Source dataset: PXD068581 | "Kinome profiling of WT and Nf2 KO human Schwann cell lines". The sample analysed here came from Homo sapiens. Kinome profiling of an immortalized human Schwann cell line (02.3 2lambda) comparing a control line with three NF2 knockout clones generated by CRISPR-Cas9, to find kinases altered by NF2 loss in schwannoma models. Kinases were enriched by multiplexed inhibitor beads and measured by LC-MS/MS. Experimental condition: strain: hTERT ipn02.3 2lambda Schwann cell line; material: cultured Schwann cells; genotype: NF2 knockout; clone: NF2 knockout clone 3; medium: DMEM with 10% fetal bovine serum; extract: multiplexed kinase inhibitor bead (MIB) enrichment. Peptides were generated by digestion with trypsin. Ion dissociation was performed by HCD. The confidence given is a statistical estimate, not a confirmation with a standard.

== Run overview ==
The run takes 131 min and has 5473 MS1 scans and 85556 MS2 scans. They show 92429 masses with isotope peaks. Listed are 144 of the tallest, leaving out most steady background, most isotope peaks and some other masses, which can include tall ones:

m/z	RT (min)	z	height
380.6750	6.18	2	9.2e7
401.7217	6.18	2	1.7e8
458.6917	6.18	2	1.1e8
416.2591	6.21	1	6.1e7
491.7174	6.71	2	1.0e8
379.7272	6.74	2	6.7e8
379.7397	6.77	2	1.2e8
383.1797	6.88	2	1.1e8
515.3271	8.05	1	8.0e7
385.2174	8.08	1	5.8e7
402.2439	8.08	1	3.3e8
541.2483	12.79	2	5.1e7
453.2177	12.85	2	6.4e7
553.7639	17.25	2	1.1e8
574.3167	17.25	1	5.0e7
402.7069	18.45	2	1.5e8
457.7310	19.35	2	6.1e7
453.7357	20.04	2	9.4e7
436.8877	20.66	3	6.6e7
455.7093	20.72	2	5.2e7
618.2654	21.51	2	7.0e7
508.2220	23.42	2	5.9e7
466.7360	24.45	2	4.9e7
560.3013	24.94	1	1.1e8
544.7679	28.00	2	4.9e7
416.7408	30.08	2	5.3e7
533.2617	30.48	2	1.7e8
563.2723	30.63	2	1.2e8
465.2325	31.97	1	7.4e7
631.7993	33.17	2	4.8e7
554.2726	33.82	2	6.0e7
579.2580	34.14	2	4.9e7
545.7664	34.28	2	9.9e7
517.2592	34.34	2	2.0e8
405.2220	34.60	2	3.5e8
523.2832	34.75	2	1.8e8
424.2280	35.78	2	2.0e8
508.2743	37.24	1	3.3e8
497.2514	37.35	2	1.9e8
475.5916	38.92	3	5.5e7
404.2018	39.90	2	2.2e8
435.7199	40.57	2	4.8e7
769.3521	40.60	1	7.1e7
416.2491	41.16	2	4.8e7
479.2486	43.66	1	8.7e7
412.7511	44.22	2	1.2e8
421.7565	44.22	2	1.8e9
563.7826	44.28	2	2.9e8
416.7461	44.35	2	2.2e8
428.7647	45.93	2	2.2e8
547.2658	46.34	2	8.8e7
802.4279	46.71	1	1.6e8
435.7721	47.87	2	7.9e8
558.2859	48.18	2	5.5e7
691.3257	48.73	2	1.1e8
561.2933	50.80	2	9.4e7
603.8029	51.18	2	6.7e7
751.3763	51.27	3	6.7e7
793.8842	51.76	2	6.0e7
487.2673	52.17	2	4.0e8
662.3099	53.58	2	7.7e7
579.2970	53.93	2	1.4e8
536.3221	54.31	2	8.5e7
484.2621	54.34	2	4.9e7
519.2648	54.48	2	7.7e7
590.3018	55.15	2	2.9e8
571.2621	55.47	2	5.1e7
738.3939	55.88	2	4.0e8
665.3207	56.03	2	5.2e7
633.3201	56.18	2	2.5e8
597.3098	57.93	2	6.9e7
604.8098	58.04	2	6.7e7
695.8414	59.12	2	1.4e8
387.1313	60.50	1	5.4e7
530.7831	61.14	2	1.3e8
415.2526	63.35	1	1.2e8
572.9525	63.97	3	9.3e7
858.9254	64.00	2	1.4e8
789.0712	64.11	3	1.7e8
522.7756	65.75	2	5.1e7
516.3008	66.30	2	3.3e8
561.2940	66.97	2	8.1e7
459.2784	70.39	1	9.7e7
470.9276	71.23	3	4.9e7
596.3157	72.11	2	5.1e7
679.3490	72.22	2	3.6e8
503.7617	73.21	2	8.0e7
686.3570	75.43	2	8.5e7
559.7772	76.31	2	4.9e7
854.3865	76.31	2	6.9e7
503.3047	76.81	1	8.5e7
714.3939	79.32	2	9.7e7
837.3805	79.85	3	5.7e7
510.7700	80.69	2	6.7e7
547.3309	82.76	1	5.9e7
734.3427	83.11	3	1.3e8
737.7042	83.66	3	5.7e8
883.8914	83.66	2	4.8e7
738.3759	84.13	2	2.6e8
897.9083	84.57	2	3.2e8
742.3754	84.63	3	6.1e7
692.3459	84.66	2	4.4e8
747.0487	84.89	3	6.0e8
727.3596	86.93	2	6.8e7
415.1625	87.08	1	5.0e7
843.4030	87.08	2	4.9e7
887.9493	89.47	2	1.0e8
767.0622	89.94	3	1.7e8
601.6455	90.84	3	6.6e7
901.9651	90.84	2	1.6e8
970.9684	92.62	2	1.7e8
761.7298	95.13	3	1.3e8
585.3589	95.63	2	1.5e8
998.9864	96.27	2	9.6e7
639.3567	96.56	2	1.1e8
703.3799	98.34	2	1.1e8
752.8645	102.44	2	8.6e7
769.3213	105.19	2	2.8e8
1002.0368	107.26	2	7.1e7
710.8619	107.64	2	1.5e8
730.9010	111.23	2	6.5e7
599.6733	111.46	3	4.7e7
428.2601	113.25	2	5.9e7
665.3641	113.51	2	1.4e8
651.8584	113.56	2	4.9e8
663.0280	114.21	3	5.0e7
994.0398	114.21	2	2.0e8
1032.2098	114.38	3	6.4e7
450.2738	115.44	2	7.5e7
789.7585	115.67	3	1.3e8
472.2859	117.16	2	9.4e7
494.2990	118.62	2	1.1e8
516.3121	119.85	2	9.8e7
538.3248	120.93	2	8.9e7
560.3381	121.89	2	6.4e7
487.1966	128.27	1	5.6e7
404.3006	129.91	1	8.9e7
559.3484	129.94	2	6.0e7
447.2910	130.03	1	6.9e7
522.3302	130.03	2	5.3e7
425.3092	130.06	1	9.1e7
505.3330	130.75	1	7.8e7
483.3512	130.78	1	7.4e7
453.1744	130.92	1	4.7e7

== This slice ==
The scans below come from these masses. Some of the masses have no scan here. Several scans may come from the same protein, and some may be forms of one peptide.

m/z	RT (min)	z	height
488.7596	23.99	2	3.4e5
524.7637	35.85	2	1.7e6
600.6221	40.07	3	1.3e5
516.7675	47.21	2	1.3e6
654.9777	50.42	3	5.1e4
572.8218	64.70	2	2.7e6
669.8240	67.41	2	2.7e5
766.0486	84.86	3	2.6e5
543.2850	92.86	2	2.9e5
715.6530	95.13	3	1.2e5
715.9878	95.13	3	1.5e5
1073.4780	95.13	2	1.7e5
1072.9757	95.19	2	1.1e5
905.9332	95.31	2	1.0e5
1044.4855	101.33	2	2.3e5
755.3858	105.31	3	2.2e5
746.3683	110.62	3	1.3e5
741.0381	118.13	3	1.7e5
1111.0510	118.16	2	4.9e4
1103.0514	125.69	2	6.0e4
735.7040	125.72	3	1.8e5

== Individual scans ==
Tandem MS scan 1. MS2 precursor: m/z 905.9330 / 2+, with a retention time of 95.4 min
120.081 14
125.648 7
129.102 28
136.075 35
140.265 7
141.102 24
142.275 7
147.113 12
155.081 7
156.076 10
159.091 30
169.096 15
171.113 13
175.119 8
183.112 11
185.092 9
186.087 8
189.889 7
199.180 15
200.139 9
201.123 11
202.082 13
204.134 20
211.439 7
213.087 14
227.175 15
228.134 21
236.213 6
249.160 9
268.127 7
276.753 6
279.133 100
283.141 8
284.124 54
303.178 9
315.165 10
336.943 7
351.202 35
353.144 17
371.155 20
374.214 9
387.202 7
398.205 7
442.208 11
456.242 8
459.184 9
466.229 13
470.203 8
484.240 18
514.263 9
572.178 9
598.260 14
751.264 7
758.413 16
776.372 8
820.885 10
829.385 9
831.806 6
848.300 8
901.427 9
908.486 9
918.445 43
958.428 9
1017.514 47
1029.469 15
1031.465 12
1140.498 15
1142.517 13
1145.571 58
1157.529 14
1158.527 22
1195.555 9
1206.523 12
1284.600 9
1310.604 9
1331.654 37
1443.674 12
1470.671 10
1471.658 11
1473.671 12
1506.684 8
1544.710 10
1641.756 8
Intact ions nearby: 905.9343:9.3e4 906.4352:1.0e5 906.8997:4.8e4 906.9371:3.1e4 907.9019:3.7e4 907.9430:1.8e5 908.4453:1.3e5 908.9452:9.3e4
Ranking:
* VAPADSIQAEEWYFGK | near certain, 99%
Ions assigned:
147.113 y1 +K
204.134 y2 +G
351.202 y3 +F
514.263 y4 +Y
829.385 y6 +EW
958.428 y7 +E
1029.469 y8 +A
1157.529 y9 +Q
820.885 y14(2+)
171.113 b2 +VA
129.102 y1-H2O
1140.498 y9-NH3
120.081 F immonium
136.075 Y immonium
159.091 W immonium

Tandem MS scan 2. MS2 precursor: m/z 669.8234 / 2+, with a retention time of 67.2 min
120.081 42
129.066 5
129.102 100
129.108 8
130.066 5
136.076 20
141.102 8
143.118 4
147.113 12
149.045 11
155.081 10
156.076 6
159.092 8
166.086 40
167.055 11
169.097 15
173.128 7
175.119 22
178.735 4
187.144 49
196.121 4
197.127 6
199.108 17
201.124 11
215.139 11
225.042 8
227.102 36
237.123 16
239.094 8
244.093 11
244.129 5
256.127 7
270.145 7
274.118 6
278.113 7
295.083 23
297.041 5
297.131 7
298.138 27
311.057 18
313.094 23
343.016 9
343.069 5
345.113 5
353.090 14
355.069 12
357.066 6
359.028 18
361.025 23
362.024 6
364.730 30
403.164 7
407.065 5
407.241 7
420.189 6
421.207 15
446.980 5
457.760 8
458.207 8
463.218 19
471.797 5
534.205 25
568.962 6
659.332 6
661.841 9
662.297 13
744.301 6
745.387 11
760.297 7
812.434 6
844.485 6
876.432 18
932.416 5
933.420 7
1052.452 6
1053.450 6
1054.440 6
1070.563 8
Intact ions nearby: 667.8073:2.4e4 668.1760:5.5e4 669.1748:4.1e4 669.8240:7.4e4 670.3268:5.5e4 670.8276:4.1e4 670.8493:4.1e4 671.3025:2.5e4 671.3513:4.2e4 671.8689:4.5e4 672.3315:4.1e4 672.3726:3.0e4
Ranking:
* TLKPGTM(ox)MPEAF | likely, 65%
Ions assigned:
166.086 y1 +F
237.123 y2 +A
463.218 y4 +PE
215.139 b2 +TL
745.387 b7
876.432 b8 +M
932.416 y9-CH4SO
197.127 b2-H2O
812.434 b8-CH4SO
187.144 a2
256.127 internal PGT
298.138 internal PEA
403.164 internal PGTM(ox)
534.205 internal PGTM(ox)M
120.081 F immonium

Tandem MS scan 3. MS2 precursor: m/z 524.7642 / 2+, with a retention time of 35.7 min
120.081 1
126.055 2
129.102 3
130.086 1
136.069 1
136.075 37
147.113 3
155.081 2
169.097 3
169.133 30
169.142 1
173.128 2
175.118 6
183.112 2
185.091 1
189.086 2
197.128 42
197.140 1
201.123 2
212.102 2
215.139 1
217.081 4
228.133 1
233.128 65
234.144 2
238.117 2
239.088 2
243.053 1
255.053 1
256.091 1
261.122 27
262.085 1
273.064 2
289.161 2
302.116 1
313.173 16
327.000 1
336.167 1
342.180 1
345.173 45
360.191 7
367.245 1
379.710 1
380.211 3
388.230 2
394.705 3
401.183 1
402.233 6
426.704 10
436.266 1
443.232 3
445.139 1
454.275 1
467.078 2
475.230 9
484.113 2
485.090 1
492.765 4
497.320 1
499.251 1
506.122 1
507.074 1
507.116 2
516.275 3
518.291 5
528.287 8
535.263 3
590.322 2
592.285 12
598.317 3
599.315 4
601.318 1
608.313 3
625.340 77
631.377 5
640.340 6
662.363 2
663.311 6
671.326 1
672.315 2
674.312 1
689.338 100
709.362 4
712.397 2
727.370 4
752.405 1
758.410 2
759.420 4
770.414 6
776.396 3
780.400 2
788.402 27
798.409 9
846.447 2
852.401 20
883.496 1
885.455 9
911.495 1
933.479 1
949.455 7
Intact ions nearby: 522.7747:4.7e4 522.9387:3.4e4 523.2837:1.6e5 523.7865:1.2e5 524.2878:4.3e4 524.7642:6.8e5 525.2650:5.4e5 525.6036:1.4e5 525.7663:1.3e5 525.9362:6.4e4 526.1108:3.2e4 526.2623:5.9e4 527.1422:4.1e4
Ranking:
* VPYPGM(ox)VNR | near certain, 99%
Ions assigned:
175.118 y1 +R
289.161 y2 +N
388.230 y3 +V
535.263 y4 +M(ox)
592.285 y5 +G
689.338 y6 +P
345.173 y6(2+)
852.401 y7 +Y
426.704 y7(2+)
949.455 y8 +P
475.230 y8(2+)
197.128 b2 +VP
360.191 b3 +Y
528.287 y5-CH4SO
625.340 y6-CH4SO
672.315 y6-NH3
313.173 y6-CH4SO(2+)
788.402 y7-CH4SO
394.705 y7-CH4SO(2+)
885.455 y8-CH4SO
443.232 y8-CH4SO(2+)
342.180 b3-H2O
169.133 a2
492.765 parent-CH4SO(2+)
155.081 internal PG
233.128 internal PY-CO
261.122 internal PY
302.116 internal PGM(ox)
401.183 internal PGM(ox)V
136.075 Y immonium

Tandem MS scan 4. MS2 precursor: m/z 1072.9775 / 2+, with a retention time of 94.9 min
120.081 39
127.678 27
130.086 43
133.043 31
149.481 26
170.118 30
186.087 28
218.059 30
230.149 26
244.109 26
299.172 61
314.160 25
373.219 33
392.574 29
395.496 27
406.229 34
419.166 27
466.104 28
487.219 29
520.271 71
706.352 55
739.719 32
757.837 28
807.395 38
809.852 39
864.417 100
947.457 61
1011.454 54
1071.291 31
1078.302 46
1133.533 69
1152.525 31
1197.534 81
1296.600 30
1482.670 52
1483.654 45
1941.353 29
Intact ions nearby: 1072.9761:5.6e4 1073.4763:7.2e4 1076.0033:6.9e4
Ranking:
* LGQGC(cam)FGEVWM(ox)GTWNGTTK | near certain, 99%
Ions assigned:
406.229 y4
520.271 y5 +N
706.352 y6 +W
807.395 y7 +T
864.417 y8 +G
1011.454 y9 +M(ox)
1197.534 y10 +W
1296.600 y11 +V
1482.670 y13 +GE
299.172 b3 +LGQ
130.086 y1-NH3
230.149 y2-H2O
947.457 y9-CH4SO
1133.533 y10-CH4SO
186.087 internal GQ
218.059 internal GC(cam)
120.081 F immonium
133.043 C(cam) immonium

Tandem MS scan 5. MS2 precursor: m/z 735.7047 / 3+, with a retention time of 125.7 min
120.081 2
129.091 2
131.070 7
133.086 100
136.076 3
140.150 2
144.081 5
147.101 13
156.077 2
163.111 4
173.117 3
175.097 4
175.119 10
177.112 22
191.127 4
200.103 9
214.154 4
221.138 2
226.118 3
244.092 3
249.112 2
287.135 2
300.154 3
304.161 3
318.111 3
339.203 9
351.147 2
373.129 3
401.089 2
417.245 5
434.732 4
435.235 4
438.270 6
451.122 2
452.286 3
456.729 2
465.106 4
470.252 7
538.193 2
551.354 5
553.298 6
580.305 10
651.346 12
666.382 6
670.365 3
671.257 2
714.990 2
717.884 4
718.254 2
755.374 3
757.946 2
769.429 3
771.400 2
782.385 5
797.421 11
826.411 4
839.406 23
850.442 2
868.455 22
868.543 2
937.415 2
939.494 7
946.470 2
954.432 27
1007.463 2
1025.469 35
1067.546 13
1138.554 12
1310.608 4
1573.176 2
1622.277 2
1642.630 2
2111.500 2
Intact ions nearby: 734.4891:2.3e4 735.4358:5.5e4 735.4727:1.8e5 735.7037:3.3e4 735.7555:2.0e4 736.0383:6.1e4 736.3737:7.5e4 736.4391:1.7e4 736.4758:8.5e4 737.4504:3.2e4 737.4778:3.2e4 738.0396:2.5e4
Ranking:
* LPQLVDMAAQIADGMAYIER | near certain, 99%
Ions assigned:
175.119 y1 +R
304.161 y2 +E
417.245 y3 +I
580.305 y4 +Y
651.346 y5 +A
782.385 y6 +M
839.406 y7 +G
954.432 y8 +D
1025.469 y9 +A
1138.554 y10 +I
339.203 b3 +LPQ
452.286 b4 +L
551.354 b5 +V
666.382 b6 +D
797.421 b7 +M
868.455 b8 +A
939.494 b9 +A
1067.546 b10 +Q
287.135 y2-NH3
937.415 y8-NH3
1007.463 y9-H2O
850.442 b8-H2O
769.429 a7
200.103 internal AQ
226.118 internal PQ
244.092 internal ADG
300.154 internal IAD
318.111 internal DMA
438.270 internal PQLV
553.298 internal PQLVD
136.076 Y immonium

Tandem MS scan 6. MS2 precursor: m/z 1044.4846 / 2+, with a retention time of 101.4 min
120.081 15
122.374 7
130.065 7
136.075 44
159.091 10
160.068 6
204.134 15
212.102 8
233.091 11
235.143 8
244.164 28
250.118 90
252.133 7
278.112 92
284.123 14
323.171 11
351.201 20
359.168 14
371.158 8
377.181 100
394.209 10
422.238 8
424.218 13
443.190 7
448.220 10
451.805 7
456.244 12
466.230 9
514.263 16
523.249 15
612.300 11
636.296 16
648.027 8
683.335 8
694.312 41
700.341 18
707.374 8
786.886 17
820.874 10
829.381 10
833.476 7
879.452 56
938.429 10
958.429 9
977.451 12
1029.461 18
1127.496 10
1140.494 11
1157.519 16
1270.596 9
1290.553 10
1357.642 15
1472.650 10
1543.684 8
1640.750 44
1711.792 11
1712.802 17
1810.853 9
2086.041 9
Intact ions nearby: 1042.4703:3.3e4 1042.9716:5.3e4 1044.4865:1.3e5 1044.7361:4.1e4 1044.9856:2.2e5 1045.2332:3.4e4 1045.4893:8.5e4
Compared with scan 1, the neutral mass is about 277.10 Da heavier. Recurring here: scan 1's y2, y3, y4, y6, y7, y8, y9 and y14(2+). Moved by the same mass: that scan's b2 to 448.220 (b4 here).
Ranking:
* NYVAPADSIQAEEWYFGK | near certain, 99%
Ions assigned:
204.134 y2 +GK
351.201 y3 +F
514.263 y4 +Y
700.341 y5 +W
829.381 y6 +E
958.429 y7 +E
1029.461 y8 +A
1157.519 y9 +Q
1270.596 y10 +I
1357.642 y11 +S
1472.650 y12 +D
1543.684 y13 +A
1640.750 y14 +P
820.874 y14(2+)
1711.792 y15 +A
1810.853 y16 +V
278.112 b2 +NY
377.181 b3 +V
448.220 b4 +A
1140.494 y9-NH3
359.168 b3-H2O
250.118 a2
284.123 internal PAD
120.081 F immonium
136.075 Y immonium
159.091 W immonium
1712.802 y15 isotope

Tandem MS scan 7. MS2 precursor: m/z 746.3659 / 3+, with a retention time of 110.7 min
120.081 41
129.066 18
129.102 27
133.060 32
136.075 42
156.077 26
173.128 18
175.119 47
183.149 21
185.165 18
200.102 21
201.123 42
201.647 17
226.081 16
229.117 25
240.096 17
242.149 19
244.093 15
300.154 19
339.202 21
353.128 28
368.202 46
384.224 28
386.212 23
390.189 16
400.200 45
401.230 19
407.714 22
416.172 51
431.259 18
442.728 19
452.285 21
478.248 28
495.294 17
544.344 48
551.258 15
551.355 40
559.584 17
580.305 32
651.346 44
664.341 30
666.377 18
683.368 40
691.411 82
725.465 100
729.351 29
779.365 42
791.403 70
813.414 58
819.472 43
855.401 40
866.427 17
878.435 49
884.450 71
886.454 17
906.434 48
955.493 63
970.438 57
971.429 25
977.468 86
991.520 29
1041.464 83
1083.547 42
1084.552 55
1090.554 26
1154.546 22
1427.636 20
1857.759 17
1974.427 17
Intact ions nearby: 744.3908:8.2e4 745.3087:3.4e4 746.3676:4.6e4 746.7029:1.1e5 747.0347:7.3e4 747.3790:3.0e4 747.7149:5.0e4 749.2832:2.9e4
Against scan 5, the neutral mass is about 31.98 Da heavier. Shared peaks include that scan's b3, b4, b5, b6, y1, y4 and y5.
Ranking:
* LPQLVDM(ox)AAQIADGM(ox)AYIER | very likely, 95%
Ions assigned:
175.119 y1 +R
580.305 y4 +YIE
651.346 y5 +A
855.401 y7 +GM(ox)
1041.464 y9 +AD
1154.546 y10 +I
339.202 b3 +LPQ
452.285 b4 +L
551.355 b5 +V
666.377 b6 +D
813.414 b7 +M(ox)
884.450 b8 +A
955.493 b9 +A
1083.547 b10 +Q
791.403 y7-CH4SO
906.434 y8-CH4SO
977.468 y9-CH4SO
1090.554 y10-CH4SO
183.149 a2
244.093 internal ADG
300.154 internal IAD
384.224 internal AAQI
136.075 Y immonium
1084.552 b10 isotope

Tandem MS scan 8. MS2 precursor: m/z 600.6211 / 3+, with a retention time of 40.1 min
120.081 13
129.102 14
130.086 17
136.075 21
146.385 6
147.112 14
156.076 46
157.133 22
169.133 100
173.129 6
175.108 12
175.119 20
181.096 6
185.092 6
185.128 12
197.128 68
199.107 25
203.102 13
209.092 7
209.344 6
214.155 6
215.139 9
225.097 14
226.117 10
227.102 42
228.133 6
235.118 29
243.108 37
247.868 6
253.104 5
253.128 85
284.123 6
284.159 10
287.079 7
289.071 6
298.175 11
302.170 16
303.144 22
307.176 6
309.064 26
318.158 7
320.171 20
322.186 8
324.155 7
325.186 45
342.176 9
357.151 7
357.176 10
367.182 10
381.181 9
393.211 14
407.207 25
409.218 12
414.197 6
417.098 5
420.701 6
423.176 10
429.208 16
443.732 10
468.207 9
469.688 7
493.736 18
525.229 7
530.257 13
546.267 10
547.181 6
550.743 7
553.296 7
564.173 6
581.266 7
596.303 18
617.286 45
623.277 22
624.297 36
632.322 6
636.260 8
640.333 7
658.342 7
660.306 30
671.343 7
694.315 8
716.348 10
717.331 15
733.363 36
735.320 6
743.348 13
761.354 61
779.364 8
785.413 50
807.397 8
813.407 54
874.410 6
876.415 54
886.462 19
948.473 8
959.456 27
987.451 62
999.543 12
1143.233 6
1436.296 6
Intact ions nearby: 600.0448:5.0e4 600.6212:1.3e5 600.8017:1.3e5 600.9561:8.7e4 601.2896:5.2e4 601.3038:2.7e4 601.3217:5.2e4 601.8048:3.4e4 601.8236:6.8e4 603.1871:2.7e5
Ranking:
* YRPENTPEPVSTSVSH | near certain, 99%
Ions assigned:
156.076 y1 +H
243.108 y2 +S
342.176 y3 +V
429.208 y4 +S
530.257 y5 +T
617.286 y6 +S
716.348 y7 +V
813.407 y8 +P
407.207 y8(2+)
320.171 b2 +YR
546.267 b4 +PE
660.306 b5 +N
761.354 b6 +T
381.181 b6(2+)
987.451 b8 +PE
225.097 y2-H2O
303.144 b2-NH3
743.348 b6-H2O
420.701 b7-H2O(2+)
733.363 a6
959.456 a8
284.159 internal PVS
324.155 internal PEP
136.075 Y immonium

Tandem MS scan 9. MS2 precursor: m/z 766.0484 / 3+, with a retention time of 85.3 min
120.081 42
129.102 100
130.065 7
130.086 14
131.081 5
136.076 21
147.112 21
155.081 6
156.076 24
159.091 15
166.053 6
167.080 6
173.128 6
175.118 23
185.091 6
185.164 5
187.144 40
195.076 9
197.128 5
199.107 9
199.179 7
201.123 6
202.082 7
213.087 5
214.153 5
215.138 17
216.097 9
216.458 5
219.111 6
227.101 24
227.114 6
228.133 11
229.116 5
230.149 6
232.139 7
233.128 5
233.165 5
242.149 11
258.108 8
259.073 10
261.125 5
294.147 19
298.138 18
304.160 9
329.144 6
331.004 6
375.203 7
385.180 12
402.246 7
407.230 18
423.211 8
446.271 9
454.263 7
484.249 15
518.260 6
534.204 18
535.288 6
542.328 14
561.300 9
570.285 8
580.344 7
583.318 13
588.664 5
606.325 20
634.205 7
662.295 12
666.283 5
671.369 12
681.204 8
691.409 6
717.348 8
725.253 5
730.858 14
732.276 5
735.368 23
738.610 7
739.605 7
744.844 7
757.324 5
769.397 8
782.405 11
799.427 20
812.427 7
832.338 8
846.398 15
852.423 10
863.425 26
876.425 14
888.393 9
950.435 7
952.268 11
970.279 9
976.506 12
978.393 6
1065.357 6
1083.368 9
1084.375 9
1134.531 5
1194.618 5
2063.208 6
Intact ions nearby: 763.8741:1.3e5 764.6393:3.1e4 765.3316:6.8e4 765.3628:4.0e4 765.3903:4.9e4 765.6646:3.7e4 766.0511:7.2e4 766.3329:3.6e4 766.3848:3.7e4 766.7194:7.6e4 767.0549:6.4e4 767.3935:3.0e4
Ranking:
* TLKPGTMM(ox)PEAFLQEAQIM(ox)K | toss-up, 50%
* TLKPGTM(ox)MPEAFLQEAQIM(ox)K | toss-up, 50%
Positional isomers that this scan does not fully resolve.
Ions assigned for the first candidate:
147.112 y1 +K
294.147 y2 +M(ox)
407.230 y3 +I
535.288 y4 +Q
606.325 y5 +A
735.368 y6 +E
863.425 y7 +Q
976.506 y8 +L
1194.618 y10 +AF
215.138 b2 +TL
876.425 b8
129.102 y1-H2O
130.086 y1-NH3
230.149 y2-CH4SO
518.260 y4-NH3
542.328 y5-CH4SO
671.369 y6-CH4SO
799.427 y7-CH4SO
846.398 y7-NH3
423.211 y7-H2O(2+)
197.128 b2-H2O
580.344 b6-H2O
812.427 b8-CH4SO
187.144 a2
298.138 internal PEA
329.144 internal QEA
534.204 internal PGTMM(ox)
120.081 F immonium

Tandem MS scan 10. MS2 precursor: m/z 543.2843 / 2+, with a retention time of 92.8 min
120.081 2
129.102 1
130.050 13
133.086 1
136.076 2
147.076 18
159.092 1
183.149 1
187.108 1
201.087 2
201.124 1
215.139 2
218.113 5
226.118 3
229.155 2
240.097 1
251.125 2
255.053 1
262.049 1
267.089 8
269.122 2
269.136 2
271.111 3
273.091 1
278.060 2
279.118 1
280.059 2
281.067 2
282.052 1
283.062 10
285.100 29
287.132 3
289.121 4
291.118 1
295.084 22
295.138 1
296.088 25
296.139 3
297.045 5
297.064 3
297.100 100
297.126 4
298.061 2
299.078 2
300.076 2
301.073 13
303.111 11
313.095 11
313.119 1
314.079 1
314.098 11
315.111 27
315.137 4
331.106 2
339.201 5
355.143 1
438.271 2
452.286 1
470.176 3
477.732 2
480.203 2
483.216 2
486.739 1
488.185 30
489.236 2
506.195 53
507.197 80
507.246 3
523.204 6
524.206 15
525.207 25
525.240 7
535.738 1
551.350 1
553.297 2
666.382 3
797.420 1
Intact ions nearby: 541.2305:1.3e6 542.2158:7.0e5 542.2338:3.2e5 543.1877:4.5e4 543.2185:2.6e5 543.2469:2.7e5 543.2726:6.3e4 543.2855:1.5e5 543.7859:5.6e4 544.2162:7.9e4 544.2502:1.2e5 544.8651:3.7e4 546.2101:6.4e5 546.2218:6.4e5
Compared with scan 5, the neutral mass is about 1119.54 Da lighter. Shared peaks include that scan's b3, b4, b5, b6 and b7.
Ranking:
* LPQLVDMAAQ | very likely, 90%
Ions assigned:
147.076 y1 +Q
218.113 y2 +A
339.201 b3 +LPQ
452.286 b4 +L
551.350 b5 +V
666.382 b6 +D
797.420 b7 +M
130.050 y1-NH3
201.087 y2-NH3
183.149 a2

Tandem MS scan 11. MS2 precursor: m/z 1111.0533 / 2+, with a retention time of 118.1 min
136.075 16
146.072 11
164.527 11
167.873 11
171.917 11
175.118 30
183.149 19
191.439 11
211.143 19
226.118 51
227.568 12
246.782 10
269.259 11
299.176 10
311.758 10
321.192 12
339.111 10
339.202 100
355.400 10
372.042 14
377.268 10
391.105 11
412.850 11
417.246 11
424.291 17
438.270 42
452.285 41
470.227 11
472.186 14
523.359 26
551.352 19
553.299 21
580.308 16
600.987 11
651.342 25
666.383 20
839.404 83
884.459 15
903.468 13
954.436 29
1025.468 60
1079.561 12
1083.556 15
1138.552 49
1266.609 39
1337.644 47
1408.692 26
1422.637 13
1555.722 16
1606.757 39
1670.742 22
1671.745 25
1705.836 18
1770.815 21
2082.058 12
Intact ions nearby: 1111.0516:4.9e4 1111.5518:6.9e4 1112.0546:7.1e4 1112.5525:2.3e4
Compared with scan 7, this peptide measures about 15.98 Da lighter. The peaks in common include that scan's b4, b5, b6, b8, b10, y1, y4 and y5. Moved by the same mass: scan 7's y7 to 839.404, y9 to 1025.468, y10 to 1138.552.
Ranking:
* LPQLVDM(ox)AAQIADGMAYIER | near certain, 99%
Ions assigned:
175.118 y1 +R
417.246 y3 +IE
580.308 y4 +Y
651.342 y5 +A
839.404 y7 +GM
954.436 y8 +D
1025.468 y9 +A
1138.552 y10 +I
1266.609 y11 +Q
1337.644 y12 +A
1408.692 y13 +A
1555.722 y14 +M(ox)
1670.742 y15 +D
211.143 b2 +LP
339.202 b3 +Q
452.285 b4 +L
551.352 b5 +V
666.383 b6 +D
884.459 b8 +M(ox)A
1083.556 b10 +AQ
1606.757 y15-CH4SO
321.192 b3-H2O
183.149 a2
424.291 a4
523.359 a5
226.118 internal PQ
438.270 internal PQLV
553.299 internal PQLVD
136.075 Y immonium
1671.745 y15 isotope

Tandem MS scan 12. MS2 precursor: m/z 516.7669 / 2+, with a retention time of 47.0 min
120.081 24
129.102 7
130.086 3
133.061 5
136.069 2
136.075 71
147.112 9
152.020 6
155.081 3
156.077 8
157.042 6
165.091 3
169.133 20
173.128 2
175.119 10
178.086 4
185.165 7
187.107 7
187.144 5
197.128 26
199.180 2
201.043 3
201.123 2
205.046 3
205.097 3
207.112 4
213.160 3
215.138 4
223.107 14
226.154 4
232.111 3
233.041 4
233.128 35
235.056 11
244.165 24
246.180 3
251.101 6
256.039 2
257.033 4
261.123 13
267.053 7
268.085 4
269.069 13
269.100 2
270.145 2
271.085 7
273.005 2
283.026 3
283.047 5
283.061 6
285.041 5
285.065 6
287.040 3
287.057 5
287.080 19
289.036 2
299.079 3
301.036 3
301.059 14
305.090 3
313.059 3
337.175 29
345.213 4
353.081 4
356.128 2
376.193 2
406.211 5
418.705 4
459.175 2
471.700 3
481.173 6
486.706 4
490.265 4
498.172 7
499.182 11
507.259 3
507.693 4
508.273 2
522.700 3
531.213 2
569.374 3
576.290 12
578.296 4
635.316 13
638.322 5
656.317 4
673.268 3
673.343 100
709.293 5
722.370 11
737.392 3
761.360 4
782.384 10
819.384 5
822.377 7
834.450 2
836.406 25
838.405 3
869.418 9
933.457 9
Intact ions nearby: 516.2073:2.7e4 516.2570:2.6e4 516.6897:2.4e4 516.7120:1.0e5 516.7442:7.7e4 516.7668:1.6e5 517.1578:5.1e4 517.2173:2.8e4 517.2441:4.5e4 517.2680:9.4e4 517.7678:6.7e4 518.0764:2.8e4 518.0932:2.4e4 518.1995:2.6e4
Against scan 3, this peptide measures about 15.99 Da lighter. Recurring here: scan 3's b2 and y1. Moved by the same mass, divided by the ion's charge: scan 3's y5 to 576.290, y6 to 673.343, y6(2+) to 337.175, y7 to 836.406, y7(2+) to 418.705.
Ranking:
* VPYPGMVNR | near certain, 99%
Ions assigned:
175.119 y1 +R
576.290 y5
673.343 y6 +P
337.175 y6(2+)
836.406 y7 +Y
418.705 y7(2+)
933.457 y8 +P
197.128 b2 +VP
656.317 y6-NH3
819.384 y7-NH3
169.133 a2
136.075 Y immonium
Likely co-fragmented peptide: YSFGATC(cam)VK, charge 2, m/z 516.74; its peaks: y1 147.112, y2 246.180, b2 251.101, y3 406.211, y4 507.259, y5 578.296, y6 635.316, y7 782.384, y8 869.418

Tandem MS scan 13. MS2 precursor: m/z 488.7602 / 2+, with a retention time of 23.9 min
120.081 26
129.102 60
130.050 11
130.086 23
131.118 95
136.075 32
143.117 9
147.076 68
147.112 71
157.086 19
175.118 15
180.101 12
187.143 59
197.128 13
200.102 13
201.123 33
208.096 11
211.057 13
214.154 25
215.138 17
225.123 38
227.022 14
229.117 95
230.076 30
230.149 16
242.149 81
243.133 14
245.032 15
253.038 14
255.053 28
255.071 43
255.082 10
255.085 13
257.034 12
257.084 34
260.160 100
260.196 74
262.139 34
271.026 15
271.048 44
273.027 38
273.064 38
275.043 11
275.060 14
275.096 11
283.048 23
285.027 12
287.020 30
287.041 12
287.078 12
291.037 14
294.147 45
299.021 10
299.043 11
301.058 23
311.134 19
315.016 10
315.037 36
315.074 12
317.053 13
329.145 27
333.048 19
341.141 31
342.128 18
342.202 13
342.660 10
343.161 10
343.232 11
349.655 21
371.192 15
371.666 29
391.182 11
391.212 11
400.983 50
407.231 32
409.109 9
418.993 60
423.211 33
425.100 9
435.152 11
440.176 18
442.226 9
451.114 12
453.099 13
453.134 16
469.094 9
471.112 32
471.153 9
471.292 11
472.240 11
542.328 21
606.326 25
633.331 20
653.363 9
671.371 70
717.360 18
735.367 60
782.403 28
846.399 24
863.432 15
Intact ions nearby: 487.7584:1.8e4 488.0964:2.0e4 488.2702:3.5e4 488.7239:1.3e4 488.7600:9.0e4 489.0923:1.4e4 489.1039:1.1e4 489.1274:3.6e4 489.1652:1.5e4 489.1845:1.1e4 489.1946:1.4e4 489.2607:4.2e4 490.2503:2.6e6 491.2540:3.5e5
Ranking:
* LQEAQIM(ox)K | near certain, 99%
Ions assigned:
147.112 y1 +K
294.147 y2 +M(ox)
407.231 y3 +I
606.326 y5 +AQ
735.367 y6 +E
863.432 y7 +Q
242.149 b2 +LQ
371.192 b3 +E
442.226 b4 +A
129.102 y1-H2O
130.086 y1-NH3
230.149 y2-CH4SO
343.232 y3-CH4SO
471.292 y4-CH4SO
542.328 y5-CH4SO
671.371 y6-CH4SO
717.360 y6-H2O
846.399 y7-NH3
423.211 y7-H2O(2+)
225.123 b2-NH3
214.154 a2

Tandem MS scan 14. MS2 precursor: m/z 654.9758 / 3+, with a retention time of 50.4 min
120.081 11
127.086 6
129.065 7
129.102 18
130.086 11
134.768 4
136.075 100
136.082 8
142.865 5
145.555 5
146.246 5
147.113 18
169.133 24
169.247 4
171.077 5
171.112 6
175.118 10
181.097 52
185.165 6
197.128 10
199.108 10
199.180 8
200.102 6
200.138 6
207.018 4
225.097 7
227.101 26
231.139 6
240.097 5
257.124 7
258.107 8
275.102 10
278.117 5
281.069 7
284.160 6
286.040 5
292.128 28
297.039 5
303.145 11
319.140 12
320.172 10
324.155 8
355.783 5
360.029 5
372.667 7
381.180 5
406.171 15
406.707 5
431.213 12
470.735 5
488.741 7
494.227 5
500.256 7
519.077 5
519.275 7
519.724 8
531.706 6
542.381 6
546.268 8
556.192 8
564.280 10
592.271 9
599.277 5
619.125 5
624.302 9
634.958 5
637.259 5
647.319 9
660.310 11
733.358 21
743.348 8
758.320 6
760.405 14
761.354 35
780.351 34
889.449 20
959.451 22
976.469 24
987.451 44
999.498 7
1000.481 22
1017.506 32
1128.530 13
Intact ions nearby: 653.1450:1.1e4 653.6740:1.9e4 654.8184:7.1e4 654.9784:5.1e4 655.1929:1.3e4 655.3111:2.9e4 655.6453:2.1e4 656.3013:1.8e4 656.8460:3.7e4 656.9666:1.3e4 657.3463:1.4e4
Relative to scan 8, the neutral mass is about 163.06 Da heavier. The peaks in common include that scan's b2, b4, b5, b6, b6(2+) and b8. Shifted by that mass: that scan's y1 to 319.140 (y2 here), y2 to 406.171 (y3 here), y4 to 592.271 (y5 here), y6 to 780.351 (y7 here), y8 to 976.469 (y9 here).
Ranking:
* YRPENTPEPVSTSVSHY | near certain, 99%
Ions assigned:
319.140 y2 +HY
406.171 y3 +S
592.271 y5 +SV
780.351 y7 +ST
976.469 y9 +PV
488.741 y9(2+)
320.172 b2 +YR
546.268 b4 +PE
660.310 b5 +N
761.354 b6 +T
381.180 b6(2+)
987.451 b8 +PE
494.227 b8(2+)
431.213 y8-H2O(2+)
303.145 b2-NH3
743.348 b6-H2O
372.667 b6-NH3(2+)
733.358 a6
959.451 a8
284.160 internal PVS
324.155 internal PEP
136.075 Y immonium

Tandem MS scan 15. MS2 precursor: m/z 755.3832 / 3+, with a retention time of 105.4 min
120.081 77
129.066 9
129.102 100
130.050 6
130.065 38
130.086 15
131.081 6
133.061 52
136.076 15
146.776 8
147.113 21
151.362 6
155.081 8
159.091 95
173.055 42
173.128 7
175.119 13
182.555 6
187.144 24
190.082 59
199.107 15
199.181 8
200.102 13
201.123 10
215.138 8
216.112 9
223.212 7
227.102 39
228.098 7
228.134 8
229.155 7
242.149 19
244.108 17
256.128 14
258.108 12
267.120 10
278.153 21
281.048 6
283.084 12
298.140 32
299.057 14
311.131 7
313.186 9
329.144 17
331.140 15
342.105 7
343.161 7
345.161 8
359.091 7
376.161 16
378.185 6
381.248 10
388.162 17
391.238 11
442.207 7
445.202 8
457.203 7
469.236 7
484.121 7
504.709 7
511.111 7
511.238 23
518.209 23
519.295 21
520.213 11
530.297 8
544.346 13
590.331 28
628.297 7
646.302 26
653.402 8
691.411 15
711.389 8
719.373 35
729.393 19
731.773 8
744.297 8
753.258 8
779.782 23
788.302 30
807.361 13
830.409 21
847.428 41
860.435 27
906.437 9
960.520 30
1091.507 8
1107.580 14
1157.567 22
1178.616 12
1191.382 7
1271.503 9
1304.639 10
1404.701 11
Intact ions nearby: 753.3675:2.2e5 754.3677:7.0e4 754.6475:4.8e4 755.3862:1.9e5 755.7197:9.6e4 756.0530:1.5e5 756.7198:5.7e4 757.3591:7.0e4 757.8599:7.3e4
Ranking:
* TLKPGTMMPEAFLQEAQIMK | near certain, 99%
Ions assigned:
147.113 y1 +K
278.153 y2 +M
391.238 y3 +I
519.295 y4 +Q
590.331 y5 +A
719.373 y6 +E
847.428 y7 +Q
960.520 y8 +L
1107.580 y9 +F
1178.616 y10 +A
1404.701 y12 +PE
215.138 b2 +TL
729.393 b7
860.435 b8 +M
1157.567 b11 +PEA
1304.639 b12 +F
129.102 y1-H2O
130.086 y1-NH3
830.409 y7-NH3
711.389 b7-H2O
187.144 a2
256.128 internal PGT
298.140 internal PEA
313.186 internal AQI
329.144 internal QEA
457.203 internal QEAQ
518.209 internal PGTMM
120.081 F immonium

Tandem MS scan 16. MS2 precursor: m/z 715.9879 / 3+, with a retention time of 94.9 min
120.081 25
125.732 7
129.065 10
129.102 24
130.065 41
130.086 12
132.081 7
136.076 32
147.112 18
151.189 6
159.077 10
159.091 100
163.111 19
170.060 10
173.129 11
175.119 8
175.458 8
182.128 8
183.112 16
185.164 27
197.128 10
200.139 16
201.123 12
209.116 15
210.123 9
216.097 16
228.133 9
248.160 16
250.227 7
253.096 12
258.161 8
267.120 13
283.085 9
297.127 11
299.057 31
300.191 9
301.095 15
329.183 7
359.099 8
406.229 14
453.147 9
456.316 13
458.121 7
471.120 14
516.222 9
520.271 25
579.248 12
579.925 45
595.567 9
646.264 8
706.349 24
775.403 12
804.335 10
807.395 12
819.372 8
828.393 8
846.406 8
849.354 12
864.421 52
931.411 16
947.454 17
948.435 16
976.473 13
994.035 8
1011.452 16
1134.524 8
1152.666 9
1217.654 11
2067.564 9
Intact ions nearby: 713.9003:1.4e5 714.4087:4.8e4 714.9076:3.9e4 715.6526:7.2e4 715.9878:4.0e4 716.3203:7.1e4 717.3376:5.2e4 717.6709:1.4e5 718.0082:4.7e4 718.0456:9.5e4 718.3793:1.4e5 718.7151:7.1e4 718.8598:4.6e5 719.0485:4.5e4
Ranking:
* LGQGC(cam)FGEVWM(ox)GTWNGTTK with an M+1 precursor | near certain, 99%
Ions assigned:
147.112 y1 +K
248.160 y2 +T
406.229 y4 +GT
520.271 y5 +N
706.349 y6 +W
807.395 y7 +T
864.421 y8 +G
1011.452 y9 +M(ox)
516.222 b5
849.354 b8 +FGE
129.102 y1-H2O
130.086 y1-NH3
846.406 y8-H2O
947.454 y9-CH4SO
646.264 b6-NH3
120.081 F immonium
159.091 W immonium

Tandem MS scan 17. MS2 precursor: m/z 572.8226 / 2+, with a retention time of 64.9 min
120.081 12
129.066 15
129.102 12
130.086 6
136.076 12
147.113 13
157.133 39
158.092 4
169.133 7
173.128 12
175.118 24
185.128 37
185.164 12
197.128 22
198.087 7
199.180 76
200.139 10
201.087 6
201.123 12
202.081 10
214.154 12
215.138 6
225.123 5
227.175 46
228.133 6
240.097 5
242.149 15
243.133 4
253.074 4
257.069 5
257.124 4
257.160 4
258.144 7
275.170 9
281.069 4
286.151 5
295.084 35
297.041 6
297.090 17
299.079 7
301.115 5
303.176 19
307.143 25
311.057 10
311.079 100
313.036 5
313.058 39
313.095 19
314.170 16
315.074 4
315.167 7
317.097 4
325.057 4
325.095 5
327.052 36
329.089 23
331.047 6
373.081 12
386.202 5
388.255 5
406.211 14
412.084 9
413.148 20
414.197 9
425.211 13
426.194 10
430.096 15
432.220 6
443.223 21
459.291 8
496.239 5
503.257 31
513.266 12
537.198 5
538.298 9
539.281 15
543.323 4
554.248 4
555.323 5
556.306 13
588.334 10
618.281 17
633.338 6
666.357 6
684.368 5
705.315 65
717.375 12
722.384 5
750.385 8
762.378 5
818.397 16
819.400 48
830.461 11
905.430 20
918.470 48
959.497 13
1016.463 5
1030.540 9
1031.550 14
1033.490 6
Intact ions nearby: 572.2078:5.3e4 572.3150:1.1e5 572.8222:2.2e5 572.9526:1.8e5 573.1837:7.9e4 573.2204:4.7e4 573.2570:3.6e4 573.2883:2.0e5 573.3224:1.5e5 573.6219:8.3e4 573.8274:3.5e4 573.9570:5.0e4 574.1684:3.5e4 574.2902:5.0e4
Ranking:
* ILVGENLVC(cam)K | near certain, 99%
Ions assigned:
147.113 y1 +K
307.143 y2 +C(cam)
406.211 y3 +V
633.338 y5 +NL
762.378 y6 +E
819.400 y7 +G
918.470 y8 +V
1031.550 y9 +L
227.175 b2 +IL
129.102 y1-H2O
130.086 y1-NH3
199.180 a2
301.115 internal GEN
414.197 internal GENL

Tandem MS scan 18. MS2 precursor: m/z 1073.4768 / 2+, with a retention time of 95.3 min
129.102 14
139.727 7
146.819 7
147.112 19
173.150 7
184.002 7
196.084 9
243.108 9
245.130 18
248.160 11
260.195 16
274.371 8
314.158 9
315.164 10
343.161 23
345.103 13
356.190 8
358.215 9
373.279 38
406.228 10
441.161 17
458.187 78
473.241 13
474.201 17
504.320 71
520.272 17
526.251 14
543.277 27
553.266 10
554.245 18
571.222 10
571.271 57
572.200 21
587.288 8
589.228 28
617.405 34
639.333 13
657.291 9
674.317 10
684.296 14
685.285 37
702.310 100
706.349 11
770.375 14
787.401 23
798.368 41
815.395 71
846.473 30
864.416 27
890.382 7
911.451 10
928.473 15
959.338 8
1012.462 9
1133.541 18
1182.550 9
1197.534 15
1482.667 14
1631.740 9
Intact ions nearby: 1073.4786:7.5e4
Ranking:
* LGQGC(cam)FGEVWM(ox)GTWNGTTK with an M+1 precursor | near certain, 98%
Ions assigned:
147.112 y1 +K
248.160 y2 +T
406.228 y4 +GT
520.272 y5 +N
706.349 y6 +W
864.416 y8 +GT
1197.534 y10 +WM(ox)
1482.667 y13 +GEV
356.190 b4
129.102 y1-H2O
1133.541 y10-CH4SO

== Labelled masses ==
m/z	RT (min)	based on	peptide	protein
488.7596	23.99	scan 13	LQEAQIM(ox)K	YES1
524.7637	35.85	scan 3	VPYPGM(ox)VNR	YES1 (or a close relative)
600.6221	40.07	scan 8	YRPENTPEPVSTSVSH	YES1
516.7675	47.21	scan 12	VPYPGMVNR	YES1 (or a close relative)
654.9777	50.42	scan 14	YRPENTPEPVSTSVSHY	YES1
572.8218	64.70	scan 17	ILVGENLVC(cam)K	YES1 (or a close relative)
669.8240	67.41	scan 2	TLKPGTM(ox)MPEAF (uncertain)	YES1, if the peptide is right
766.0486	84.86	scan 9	TLKPGTMM(ox)PEAFLQEAQIM(ox)K (site uncertain)	YES1
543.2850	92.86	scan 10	LPQLVDMAAQ	YES1 (or a close relative)
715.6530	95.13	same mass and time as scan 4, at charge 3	LGQGC(cam)FGEVWM(ox)GTWNGTTK	YES1
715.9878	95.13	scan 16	LGQGC(cam)FGEVWM(ox)GTWNGTTK with an M+1 precursor	YES1
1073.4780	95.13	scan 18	LGQGC(cam)FGEVWM(ox)GTWNGTTK with an M+1 precursor	YES1
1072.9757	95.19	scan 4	LGQGC(cam)FGEVWM(ox)GTWNGTTK	YES1
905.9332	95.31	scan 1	VAPADSIQAEEWYFGK	YES1
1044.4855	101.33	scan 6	NYVAPADSIQAEEWYFGK	YES1
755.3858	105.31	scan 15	TLKPGTMMPEAFLQEAQIMK	YES1
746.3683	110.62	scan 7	LPQLVDM(ox)AAQIADGM(ox)AYIER	YES1
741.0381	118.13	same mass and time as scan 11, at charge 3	LPQLVDM(ox)AAQIADGMAYIER	YES1
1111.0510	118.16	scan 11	LPQLVDM(ox)AAQIADGMAYIER	YES1
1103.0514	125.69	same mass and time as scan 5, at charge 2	LPQLVDMAAQIADGMAYIER	YES1
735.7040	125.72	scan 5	LPQLVDMAAQIADGMAYIER	YES1

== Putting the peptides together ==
- Scans 1, 3, 4, 5, 6, 7, 8, 9, 10, 11, 12, 13, 14, 15, 16, 17 and 18: 11 peptides of Tyrosine-protein kinase Yes (YES1, P07947). These scans cover residues 16-32, 145-162, 283-301, 306-325, 370-389, 402-411 and 471-479 of its 543 residues. 3 of the peptides could also come from a close relative. Scan 2 may belong here too.